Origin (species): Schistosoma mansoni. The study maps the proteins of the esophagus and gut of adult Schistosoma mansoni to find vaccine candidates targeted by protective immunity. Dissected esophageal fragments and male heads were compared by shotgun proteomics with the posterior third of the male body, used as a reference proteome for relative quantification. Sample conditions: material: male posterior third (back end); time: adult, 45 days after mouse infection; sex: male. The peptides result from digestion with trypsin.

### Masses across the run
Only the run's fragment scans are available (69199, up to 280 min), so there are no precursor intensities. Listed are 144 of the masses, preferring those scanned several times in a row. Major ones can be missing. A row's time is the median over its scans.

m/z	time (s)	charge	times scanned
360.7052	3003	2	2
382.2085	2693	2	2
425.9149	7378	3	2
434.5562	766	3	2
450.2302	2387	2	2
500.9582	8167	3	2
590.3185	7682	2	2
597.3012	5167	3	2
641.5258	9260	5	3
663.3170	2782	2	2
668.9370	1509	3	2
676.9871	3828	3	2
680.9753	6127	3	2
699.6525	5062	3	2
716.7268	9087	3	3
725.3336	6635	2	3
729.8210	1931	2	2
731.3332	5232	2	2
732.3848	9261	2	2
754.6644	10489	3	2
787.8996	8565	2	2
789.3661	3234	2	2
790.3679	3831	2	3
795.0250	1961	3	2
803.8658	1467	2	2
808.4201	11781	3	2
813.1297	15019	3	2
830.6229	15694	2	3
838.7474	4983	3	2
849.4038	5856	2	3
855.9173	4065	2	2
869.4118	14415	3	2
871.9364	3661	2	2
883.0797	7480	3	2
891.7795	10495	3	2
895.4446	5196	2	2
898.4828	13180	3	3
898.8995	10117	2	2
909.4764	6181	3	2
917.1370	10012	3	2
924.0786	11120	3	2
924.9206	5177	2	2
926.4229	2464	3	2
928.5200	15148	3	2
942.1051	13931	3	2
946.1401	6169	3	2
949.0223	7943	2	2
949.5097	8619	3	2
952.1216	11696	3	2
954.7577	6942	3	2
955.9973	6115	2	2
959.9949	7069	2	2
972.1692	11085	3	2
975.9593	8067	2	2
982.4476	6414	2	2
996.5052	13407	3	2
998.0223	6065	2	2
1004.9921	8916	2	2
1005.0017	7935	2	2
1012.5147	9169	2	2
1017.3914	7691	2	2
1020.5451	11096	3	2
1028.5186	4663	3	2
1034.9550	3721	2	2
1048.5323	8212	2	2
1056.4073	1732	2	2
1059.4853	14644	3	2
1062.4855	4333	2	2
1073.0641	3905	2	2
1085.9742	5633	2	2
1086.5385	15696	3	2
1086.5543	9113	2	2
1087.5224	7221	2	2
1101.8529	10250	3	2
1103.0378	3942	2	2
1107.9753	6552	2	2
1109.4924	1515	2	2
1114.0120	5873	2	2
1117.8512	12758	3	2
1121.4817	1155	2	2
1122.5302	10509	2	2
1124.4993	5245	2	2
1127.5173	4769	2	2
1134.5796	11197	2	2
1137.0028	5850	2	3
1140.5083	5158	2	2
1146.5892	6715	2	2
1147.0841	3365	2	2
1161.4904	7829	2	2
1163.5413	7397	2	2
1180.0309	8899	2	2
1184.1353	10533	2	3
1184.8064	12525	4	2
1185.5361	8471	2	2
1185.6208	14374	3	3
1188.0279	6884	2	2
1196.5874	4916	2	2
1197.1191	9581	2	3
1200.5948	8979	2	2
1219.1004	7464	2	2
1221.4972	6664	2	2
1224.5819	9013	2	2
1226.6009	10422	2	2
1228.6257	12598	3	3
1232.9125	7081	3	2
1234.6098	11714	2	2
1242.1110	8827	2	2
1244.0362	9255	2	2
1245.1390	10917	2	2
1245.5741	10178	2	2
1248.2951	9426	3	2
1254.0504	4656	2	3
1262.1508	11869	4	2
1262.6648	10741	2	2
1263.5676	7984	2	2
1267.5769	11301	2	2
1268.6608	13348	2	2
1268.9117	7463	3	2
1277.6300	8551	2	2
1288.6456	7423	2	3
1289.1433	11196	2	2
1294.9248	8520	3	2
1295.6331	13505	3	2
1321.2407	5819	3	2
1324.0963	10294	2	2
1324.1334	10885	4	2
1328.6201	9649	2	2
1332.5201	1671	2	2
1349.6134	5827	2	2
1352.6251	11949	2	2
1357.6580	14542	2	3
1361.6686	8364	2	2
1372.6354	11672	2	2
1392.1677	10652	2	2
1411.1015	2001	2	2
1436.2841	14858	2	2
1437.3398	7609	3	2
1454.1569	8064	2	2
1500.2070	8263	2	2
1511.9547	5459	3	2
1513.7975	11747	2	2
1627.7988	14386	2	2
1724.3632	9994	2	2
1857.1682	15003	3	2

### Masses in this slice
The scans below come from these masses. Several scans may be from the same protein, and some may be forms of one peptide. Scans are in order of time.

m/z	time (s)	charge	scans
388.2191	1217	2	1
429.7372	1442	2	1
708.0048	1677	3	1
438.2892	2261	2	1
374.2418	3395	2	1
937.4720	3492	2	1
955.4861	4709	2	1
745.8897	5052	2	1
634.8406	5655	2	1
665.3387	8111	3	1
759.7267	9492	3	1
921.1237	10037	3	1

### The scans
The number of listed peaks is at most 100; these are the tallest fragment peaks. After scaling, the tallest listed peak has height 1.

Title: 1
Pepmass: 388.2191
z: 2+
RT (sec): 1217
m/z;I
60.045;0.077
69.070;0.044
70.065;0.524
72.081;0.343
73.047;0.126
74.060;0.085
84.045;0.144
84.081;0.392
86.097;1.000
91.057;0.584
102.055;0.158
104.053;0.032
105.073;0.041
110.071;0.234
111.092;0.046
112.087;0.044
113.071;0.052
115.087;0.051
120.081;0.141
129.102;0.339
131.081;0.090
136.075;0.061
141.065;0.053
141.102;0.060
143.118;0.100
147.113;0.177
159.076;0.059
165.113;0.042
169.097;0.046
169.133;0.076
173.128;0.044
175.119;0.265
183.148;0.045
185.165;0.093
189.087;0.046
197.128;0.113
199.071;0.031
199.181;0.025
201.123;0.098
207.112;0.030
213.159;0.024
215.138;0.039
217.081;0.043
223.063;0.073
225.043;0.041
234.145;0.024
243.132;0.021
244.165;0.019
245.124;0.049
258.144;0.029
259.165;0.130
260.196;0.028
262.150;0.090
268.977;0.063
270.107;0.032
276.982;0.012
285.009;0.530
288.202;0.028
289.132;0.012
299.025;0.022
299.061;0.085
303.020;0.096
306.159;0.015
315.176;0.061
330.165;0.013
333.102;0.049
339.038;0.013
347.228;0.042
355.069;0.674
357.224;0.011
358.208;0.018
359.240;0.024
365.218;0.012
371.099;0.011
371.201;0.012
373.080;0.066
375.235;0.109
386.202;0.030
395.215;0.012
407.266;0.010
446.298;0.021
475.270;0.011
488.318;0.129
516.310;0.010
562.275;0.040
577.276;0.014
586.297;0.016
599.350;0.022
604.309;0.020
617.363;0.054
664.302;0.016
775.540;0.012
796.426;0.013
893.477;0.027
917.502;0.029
Explained peaks:
imm S	60.05
imm E-H2O	84.05
imm L/I	86.10
imm E	102.06
imm R-NH3	112.09
a2	131.08
b2-H2O	141.07
b2	159.08
y1	175.12
y2-NH3	245.12
y2	262.15
b3-H2O	270.11
internal-SEL	330.17
y3-H2O	357.22
y3-NH3	358.21
y3	375.24
y4	488.32
y5-H2O	599.35
y5	617.36
Best hit: ASELISR
Match probability: 0.99
Source protein: omega-amidase (A0A5K4F420)

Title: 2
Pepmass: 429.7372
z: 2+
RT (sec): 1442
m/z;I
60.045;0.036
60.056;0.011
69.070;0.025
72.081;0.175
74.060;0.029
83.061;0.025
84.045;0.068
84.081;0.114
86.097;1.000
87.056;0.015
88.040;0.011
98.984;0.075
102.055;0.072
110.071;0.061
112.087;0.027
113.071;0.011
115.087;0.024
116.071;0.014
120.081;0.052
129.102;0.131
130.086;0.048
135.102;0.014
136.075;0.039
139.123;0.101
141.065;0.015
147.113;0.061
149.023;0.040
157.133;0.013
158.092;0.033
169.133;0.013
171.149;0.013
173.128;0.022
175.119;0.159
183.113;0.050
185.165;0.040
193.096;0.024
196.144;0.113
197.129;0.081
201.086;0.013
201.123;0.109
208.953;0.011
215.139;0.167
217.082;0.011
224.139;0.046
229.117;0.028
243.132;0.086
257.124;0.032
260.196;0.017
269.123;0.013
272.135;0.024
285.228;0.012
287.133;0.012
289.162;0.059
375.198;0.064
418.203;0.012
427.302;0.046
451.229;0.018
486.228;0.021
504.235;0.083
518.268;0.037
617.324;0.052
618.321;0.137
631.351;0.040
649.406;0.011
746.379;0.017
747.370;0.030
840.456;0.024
Explained peaks:
imm E-H2O	84.05
imm L/I	86.10
imm E	102.06
imm R-NH3	112.09
y1-NH3	158.09
y1	175.12
b2-H2O	224.14
y2-NH3	287.13
y3	375.20
y4-H2O	486.23
y4	504.24
y5	617.32
Best hit: QLIEAER
Match probability: 0.95
Source protein: Tropomyosin II isoform 16 (S5TM20)

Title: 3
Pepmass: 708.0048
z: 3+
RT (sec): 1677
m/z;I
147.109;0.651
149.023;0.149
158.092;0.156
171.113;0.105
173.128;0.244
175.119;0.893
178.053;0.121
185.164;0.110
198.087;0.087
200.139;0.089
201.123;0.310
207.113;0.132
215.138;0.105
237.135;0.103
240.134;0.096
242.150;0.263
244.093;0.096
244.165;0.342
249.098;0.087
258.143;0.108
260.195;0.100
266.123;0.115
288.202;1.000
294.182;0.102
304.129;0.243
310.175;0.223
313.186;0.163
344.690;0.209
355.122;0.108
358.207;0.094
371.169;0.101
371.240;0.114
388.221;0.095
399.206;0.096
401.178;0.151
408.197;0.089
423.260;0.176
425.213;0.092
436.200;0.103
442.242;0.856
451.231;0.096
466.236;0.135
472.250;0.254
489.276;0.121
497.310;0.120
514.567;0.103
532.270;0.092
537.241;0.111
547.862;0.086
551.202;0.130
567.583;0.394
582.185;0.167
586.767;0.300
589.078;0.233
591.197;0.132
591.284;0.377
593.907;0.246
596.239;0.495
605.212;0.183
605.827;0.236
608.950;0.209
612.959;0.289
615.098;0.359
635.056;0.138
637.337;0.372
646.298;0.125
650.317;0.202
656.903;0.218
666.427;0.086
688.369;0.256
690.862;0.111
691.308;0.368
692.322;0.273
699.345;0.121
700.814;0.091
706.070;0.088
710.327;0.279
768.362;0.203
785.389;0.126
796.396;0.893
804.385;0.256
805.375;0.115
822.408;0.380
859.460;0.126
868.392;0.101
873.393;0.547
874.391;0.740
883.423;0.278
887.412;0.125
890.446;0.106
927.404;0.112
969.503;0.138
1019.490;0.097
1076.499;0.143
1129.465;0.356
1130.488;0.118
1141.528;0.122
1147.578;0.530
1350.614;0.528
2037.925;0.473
Explained peaks:
y2	244.17
b2-NH3	249.10
b2	266.12
y4	388.22
b6	596.24
b7-H2O	691.31
y7	699.35
y8	796.40
b8-H2O	804.39
b8-NH3	805.38
b8	822.41
y9	883.42
b11-H2O	1019.49
y12	1141.53
Best hit: HQN(+0.98)GGTLLASGNSSPSSHSGPK isolated at M+1
Match probability: 0.70
Source protein: Putative DNA double-strand break repair rad50 ATPase (A0A3Q0KLU0), if the peptide is right

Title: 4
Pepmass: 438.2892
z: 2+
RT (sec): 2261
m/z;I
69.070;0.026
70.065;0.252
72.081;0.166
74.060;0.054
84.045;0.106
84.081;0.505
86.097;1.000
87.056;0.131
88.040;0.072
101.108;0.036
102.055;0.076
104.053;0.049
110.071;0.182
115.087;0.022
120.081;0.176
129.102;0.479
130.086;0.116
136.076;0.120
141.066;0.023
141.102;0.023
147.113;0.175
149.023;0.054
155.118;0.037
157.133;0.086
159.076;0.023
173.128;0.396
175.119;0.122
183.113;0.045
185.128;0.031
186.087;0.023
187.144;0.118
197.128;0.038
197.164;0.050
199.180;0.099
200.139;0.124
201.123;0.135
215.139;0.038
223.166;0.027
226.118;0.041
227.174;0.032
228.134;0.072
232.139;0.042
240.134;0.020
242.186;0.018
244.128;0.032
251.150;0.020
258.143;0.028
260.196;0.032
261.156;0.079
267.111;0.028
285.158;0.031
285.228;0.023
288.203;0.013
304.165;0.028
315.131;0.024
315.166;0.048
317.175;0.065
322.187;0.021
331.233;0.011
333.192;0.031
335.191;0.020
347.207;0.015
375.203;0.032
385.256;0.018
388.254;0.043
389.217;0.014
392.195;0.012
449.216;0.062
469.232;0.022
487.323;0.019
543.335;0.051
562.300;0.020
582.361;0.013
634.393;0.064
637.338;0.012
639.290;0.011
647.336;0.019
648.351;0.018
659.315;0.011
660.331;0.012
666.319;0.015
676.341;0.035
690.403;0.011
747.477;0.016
Explained peaks:
imm V	72.08
imm K-NH3	84.08
imm L/I	86.10
a1	101.11
imm F	120.08
y1-H2O	129.10
y1-NH3	130.09
y1	147.11
internal-VGA	228.13
b2	242.19
y2	260.20
internal-FVG	304.17
y3	331.23
internal-FVGA	375.20
y4	388.25
y5	487.32
y6	634.39
y7	747.48
Best hit: KIFVGALK
Match probability: 0.99
Source protein: Putative heterogeneous nuclear ribonucleoprotein (A0A3Q0KF16)

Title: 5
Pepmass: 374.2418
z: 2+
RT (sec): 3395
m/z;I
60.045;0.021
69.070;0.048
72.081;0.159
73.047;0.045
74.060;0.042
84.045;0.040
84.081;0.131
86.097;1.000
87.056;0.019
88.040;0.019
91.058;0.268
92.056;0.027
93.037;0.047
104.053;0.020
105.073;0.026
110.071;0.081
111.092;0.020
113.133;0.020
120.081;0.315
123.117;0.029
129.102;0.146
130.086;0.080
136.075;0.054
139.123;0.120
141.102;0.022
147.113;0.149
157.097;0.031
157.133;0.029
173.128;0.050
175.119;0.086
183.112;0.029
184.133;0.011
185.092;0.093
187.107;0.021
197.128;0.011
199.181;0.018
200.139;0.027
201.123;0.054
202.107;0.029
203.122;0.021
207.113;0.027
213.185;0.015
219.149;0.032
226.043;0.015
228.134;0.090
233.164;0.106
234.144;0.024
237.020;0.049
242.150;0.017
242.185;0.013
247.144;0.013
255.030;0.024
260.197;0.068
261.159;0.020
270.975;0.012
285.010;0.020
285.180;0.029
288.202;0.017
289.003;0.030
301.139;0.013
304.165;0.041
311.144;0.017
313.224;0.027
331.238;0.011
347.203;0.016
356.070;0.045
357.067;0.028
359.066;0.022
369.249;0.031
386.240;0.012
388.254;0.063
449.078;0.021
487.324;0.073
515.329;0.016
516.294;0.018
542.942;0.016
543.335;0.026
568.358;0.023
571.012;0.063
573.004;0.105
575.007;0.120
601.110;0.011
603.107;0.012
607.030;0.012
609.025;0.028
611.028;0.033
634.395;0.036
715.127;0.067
Relative to scan 4, the neutral mass is about 128.09 Da lighter. Recurring here: scan 4's y1, y2, y3, y4, y5 and y6.
Explained peaks:
imm V	72.08
imm K-NH3	84.08
imm L/I	86.10
imm F	120.08
y1-H2O	129.10
y1-NH3	130.09
y1	147.11
internal-VG	157.10
internal-FV-CO	219.15
internal-VGA	228.13
a2	233.16
internal-GAL	242.15
y2-H2O	242.19
internal-FV	247.14
y2	260.20
b2	261.16
internal-FVG	304.17
y3-H2O	313.22
y3	331.24
y4	388.25
y5	487.32
y6	634.40
Best hit: IFVGALK
Match probability: 0.99
Source protein: Putative heterogeneous nuclear ribonucleoprotein (A0A3Q0KF16)

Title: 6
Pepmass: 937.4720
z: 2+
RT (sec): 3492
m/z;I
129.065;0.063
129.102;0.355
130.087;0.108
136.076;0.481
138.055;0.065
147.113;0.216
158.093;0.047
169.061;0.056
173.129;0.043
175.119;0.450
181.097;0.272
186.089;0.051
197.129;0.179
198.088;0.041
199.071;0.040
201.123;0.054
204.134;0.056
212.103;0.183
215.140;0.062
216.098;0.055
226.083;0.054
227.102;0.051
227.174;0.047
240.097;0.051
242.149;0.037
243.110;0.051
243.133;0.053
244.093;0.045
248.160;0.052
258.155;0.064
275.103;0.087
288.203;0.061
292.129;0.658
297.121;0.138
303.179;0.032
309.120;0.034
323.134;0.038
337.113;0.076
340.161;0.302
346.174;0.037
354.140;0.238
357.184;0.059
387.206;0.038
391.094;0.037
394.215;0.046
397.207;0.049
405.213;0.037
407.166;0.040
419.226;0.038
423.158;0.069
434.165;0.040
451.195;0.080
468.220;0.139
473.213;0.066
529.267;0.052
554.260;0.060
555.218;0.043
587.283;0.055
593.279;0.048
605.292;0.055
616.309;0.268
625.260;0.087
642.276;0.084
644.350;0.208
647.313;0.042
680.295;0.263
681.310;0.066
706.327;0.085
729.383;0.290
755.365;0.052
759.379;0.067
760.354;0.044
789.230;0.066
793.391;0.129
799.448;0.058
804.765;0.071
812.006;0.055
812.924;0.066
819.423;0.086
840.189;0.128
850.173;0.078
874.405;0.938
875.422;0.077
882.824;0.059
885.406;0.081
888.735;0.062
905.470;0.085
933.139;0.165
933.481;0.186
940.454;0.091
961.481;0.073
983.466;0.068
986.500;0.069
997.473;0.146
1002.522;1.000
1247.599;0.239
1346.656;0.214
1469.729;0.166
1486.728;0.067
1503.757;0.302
Explained peaks:
y1-H2O	129.10
y1-NH3	130.09
imm Y	136.08
y1	147.11
y2	248.16
b2-NH3	275.10
b2	292.13
internal-PNQ	340.16
b3-H2O	387.21
b3	405.21
internal-PNQQ	468.22
b5	616.31
y8	905.47
y9	1002.52
y13	1469.73
Best hit: YQIPNQQPSSNQQITK
Match probability: 0.90
Source protein: Putative vasodilator-stimulated phosphoprotein (A0A3Q0KER6)

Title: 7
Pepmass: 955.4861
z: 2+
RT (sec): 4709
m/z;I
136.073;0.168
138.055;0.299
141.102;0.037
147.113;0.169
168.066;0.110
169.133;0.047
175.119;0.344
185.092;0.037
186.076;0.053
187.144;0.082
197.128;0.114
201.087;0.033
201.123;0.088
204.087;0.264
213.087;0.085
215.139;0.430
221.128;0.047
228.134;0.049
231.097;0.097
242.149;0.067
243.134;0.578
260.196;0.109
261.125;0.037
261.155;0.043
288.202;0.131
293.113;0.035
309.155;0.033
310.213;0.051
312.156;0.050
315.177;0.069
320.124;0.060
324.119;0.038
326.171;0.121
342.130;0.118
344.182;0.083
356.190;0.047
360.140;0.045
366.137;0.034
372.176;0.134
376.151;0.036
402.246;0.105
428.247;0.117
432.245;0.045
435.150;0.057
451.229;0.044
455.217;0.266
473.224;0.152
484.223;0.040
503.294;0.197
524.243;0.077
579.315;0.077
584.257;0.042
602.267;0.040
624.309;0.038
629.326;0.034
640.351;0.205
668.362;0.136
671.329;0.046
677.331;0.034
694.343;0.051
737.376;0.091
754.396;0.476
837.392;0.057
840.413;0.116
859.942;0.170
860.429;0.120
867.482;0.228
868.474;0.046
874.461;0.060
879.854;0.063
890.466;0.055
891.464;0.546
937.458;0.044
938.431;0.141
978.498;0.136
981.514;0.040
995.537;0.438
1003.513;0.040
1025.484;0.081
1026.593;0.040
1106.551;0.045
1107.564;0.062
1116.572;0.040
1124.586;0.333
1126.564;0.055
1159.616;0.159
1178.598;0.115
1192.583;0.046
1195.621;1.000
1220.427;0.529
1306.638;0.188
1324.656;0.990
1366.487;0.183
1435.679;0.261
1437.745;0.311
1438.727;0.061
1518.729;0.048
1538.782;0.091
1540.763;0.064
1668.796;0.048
Explained peaks:
y1	175.12
internal-EA	201.09
internal-ET-H2O	213.09
a2	215.14
internal-LN	228.13
internal-ET	231.10
internal-QL	242.15
b2	243.13
y2	288.20
internal-EET-H2O	342.13
a3	344.18
internal-EET	360.14
b3	372.18
y3	402.25
b4-H2O	455.22
b4	473.22
y4	503.29
y5	640.35
y6-NH3	737.38
y6	754.40
y7	867.48
y8	995.54
b9-H2O	1025.48
y9-NH3	1107.56
y9	1124.59
y10-NH3	1178.60
y10	1195.62
y11-H2O	1306.64
y11	1324.66
y12	1437.75
y13	1538.78
Best hit: LEETLEAEQLNHTNLR
Match probability: 0.99
Source protein: Tropomyosin II isoform 16 (S5TM20)

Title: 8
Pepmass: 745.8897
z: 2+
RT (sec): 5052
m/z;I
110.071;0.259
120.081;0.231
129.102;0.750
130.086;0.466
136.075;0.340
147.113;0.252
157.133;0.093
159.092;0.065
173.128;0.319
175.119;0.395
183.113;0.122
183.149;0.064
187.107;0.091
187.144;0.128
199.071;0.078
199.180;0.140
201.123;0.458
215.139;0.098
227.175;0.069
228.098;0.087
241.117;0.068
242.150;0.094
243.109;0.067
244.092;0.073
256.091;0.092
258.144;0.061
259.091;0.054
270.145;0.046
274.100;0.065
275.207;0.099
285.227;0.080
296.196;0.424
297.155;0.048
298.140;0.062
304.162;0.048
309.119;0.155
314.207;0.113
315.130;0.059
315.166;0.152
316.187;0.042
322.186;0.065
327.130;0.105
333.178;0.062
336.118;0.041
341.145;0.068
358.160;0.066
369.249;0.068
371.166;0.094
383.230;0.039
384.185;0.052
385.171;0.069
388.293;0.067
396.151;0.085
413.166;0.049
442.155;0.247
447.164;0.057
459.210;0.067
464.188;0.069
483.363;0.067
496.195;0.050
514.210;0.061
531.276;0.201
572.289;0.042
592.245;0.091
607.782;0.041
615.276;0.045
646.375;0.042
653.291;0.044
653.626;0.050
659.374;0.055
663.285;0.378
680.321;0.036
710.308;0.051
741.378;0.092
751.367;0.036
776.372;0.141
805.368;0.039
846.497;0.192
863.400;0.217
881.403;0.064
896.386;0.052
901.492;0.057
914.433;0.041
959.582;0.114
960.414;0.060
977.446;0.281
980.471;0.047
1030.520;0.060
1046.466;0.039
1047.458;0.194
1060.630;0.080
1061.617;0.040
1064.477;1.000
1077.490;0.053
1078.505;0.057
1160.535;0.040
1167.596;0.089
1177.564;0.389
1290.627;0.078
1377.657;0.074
Explained peaks:
a2	173.13
y1	175.12
b2-H2O	183.11
b2	201.12
b3-H2O	296.20
internal-ISN-H2O	297.16
y2	304.16
b3	314.21
internal-ISN	315.17
y3-NH3	447.16
y3	464.19
y4	592.25
y5	663.29
y6	776.37
y7	863.40
y8-NH3	960.41
y8	977.45
y9-H2O	1046.47
y9-NH3	1047.46
y9	1064.48
y10-NH3	1160.54
y10	1177.56
y11	1290.63
y12	1377.66
Best hit: ISIISNSIAQC(+57.02)ER
Match probability: 0.90
Source protein: Leucine-rich repeat-containing protein 57 (A0A3Q0KPM4)

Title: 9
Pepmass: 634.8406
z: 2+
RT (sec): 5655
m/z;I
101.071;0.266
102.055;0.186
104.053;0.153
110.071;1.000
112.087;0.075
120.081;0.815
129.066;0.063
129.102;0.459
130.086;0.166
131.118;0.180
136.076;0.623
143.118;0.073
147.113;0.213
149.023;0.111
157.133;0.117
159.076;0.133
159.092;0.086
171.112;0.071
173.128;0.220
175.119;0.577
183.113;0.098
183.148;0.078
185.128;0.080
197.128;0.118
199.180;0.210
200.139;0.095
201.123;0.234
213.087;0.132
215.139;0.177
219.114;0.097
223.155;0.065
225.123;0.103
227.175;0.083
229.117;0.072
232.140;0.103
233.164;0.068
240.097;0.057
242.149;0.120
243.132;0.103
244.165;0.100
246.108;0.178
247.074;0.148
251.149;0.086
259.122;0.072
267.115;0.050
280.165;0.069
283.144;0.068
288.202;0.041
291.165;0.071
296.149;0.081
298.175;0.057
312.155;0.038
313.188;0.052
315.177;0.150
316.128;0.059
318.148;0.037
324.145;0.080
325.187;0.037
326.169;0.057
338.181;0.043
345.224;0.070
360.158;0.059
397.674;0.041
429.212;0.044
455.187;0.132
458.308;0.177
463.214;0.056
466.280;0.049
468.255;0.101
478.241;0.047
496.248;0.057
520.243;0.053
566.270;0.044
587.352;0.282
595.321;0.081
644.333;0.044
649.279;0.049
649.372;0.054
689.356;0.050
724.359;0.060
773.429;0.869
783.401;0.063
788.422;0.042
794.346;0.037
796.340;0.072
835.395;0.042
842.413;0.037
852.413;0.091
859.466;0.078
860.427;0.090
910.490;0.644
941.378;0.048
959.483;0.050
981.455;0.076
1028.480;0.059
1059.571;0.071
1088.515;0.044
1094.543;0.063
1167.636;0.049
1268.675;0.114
Explained peaks:
imm E	102.06
imm H	110.07
imm R-NH3	112.09
b2	159.08
imm W	159.09
y1	175.12
y2	232.14
b3	246.11
internal-SLH	338.18
y3	345.22
internal-WEL	429.21
y4	458.31
a5	468.26
b5-H2O	478.24
b5	496.25
internal-LHWE	566.27
y5	587.35
y6	773.43
y7	910.49
precursor	1268.68
Best hit: TGSLHWELLGR
Match probability: 0.99
Source protein: omega-amidase (A0A5K4F420)
Likely also present: LQQFFNHHM(+15.99)FVLEQEEYKR [z=4] - b2 242.15, y3 466.28, y4 595.32, y5 724.36, y8 1094.54

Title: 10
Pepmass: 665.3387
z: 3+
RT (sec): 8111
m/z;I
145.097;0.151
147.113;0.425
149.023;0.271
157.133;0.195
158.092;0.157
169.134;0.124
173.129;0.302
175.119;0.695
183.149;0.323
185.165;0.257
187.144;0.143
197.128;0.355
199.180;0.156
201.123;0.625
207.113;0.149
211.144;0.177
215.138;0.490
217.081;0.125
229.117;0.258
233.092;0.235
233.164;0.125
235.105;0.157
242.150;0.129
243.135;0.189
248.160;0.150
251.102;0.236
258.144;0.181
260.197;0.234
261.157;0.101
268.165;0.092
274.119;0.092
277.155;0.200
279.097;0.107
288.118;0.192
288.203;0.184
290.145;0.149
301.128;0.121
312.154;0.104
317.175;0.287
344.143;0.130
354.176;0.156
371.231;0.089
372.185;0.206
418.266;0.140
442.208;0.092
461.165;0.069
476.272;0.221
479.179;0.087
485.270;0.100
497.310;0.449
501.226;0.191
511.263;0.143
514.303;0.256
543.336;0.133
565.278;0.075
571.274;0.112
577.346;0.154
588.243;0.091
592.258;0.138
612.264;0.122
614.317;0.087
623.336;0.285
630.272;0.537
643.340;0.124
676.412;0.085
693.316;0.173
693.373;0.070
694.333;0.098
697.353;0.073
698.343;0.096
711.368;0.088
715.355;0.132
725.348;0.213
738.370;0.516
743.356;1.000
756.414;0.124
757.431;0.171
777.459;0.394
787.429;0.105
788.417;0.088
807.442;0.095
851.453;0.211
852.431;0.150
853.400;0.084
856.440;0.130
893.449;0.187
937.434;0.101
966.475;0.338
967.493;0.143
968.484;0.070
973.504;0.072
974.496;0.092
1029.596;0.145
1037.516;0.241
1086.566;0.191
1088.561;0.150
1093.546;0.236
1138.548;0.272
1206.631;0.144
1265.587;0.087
Explained peaks:
y1	147.11
y2	260.20
internal-TAD	288.12
internal-DLD	344.14
b4-H2O	354.18
y3-H2O	371.23
b4	372.19
y4	476.27
internal-DFSE	479.18
b5	501.23
b6-H2O	612.26
y5	623.34
b6	630.27
b7-H2O	725.35
y6	738.37
b7	743.36
y7	851.45
b8	856.44
y8	966.48
y9	1037.52
y10	1138.55
Best hit: GGKEEEIITADLDFSELK
Match probability: 0.99
Source protein: omega-amidase (A0A5K4F420)

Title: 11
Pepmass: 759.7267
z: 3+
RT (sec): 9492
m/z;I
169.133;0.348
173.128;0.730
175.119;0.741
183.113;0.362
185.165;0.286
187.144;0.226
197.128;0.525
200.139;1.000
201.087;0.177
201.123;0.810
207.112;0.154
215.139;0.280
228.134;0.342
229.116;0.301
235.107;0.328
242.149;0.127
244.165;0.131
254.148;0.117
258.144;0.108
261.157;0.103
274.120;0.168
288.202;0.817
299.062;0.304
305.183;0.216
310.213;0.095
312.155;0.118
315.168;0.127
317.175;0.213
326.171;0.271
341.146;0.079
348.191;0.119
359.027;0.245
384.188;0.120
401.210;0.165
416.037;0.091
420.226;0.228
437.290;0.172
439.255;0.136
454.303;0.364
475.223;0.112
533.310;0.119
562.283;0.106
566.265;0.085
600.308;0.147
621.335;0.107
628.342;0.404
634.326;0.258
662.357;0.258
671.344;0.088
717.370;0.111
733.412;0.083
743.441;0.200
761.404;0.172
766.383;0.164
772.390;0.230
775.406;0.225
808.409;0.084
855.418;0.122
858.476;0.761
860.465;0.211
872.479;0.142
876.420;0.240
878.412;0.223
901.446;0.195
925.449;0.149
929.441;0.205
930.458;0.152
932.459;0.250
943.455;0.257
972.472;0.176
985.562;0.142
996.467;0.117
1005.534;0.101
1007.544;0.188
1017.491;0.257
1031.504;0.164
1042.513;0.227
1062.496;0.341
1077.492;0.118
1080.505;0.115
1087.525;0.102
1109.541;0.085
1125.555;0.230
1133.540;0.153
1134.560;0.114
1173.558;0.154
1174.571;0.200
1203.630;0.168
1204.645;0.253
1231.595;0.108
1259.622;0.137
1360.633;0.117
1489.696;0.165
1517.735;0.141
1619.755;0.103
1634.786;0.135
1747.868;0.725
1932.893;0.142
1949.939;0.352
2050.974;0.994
Explained peaks:
a2	173.13
b2-H2O	183.11
b2	201.12
b3	315.17
internal-PVE	326.17
y3	420.23
internal-PVEL	439.26
y4	533.31
b6-H2O	634.33
y5	662.36
b7	766.38
b14(2+)	808.41
y7	858.48
a8	901.45
y15(2+)	925.45
b8	929.44
y8	1005.53
b9	1042.51
b10-H2O	1125.56
Best hit: TVNLSHNYLTEFPVELC(+57.02)LK
Match probability: 0.99
Source protein: Leucine-rich repeat-containing protein 57 (A0A3Q0KPM4)
Likely also present: NLTSDLDSLRETLEEEQSAK [z=3] - b2 228.13, y3 305.18, y5 562.28, y14 1634.79, y15 1747.87, y18 2050.97

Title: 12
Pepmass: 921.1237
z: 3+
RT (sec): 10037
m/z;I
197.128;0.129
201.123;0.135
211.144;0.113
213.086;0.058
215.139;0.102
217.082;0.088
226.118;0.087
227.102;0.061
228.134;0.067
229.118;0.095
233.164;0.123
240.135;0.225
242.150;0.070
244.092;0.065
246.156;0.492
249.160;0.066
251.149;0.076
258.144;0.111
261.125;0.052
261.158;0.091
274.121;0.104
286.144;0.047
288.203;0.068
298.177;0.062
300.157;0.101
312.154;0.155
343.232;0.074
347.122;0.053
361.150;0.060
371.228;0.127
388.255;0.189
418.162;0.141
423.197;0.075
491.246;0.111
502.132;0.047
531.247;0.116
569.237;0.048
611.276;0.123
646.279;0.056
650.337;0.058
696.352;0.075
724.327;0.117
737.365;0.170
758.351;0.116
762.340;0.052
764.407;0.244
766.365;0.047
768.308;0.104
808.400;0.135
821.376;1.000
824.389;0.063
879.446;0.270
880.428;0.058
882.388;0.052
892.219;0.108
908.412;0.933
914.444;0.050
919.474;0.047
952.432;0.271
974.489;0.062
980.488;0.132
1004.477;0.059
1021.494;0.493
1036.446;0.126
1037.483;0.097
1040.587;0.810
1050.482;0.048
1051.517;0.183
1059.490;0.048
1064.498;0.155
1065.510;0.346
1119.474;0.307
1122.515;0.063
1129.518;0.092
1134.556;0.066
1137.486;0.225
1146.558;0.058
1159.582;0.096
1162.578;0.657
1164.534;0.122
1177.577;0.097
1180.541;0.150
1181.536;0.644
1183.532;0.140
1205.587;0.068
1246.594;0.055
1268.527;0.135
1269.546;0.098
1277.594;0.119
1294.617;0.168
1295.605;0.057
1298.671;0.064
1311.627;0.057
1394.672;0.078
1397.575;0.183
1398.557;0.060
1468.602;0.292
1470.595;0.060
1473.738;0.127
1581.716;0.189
Explained peaks: no assignments
Best hit: unknown
Part of the spectrum fits: SELSGHFYDTMEALC(+57.02)LSPSEFDAR [z=3] - b2 217.08, y2 246.16, b6 611.28, y6 724.33, b7 758.35, y7 821.38, y8 908.41, y9 1021.49, b10 1137.49, b11 1268.53, y11 1294.62, b12 1397.58, b13 1468.60

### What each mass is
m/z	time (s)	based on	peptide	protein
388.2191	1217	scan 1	ASELISR	omega-amidase (A0A5K4F420)
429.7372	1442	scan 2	QLIEAER	Tropomyosin II isoform 16 (S5TM20)
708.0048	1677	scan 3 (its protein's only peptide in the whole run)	HQN(+0.98)GGTLLASGNSSPSSHSGPK isolated at M+1 (uncertain)	Putative DNA double-strand break repair rad50 ATPase (A0A3Q0KLU0), if the peptide is right (rests on one peptide)
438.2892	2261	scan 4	KIFVGALK	Putative heterogeneous nuclear ribonucleoprotein (A0A3Q0KF16)
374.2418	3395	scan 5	IFVGALK	Putative heterogeneous nuclear ribonucleoprotein (A0A3Q0KF16)
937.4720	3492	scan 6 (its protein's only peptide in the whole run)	YQIPNQQPSSNQQITK	Putative vasodilator-stimulated phosphoprotein (A0A3Q0KER6) (rests on one peptide)
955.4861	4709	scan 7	LEETLEAEQLNHTNLR	Tropomyosin II isoform 16 (S5TM20)
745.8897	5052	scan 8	ISIISNSIAQC(+57.02)ER	Leucine-rich repeat-containing protein 57 (A0A3Q0KPM4)
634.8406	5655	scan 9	TGSLHWELLGR	omega-amidase (A0A5K4F420)
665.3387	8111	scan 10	GGKEEEIITADLDFSELK	omega-amidase (A0A5K4F420)
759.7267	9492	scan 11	TVNLSHNYLTEFPVELC(+57.02)LK	Leucine-rich repeat-containing protein 57 (A0A3Q0KPM4)
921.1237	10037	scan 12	no label	-

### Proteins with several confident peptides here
- Scans 1, 9 and 10: 3 peptides of omega-amidase (A0A5K4F420). These scans cover residues 22-28, 194-204 and 246-263 of its 290 residues.
- Scans 2 and 7: 2 peptides of Tropomyosin II isoform 16 (S5TM20). These scans cover residues 179-185 and 204-219 of its 232 residues.
- Scans 4 and 5: 2 peptides of Putative heterogeneous nuclear ribonucleoprotein (A0A3Q0KF16). These scans cover residues 105-112 of its 295 residues.
- Scans 8 and 11: 2 peptides of Leucine-rich repeat-containing protein 57 (A0A3Q0KPM4). These scans cover residues 114-132 and 168-180 of its 242 residues.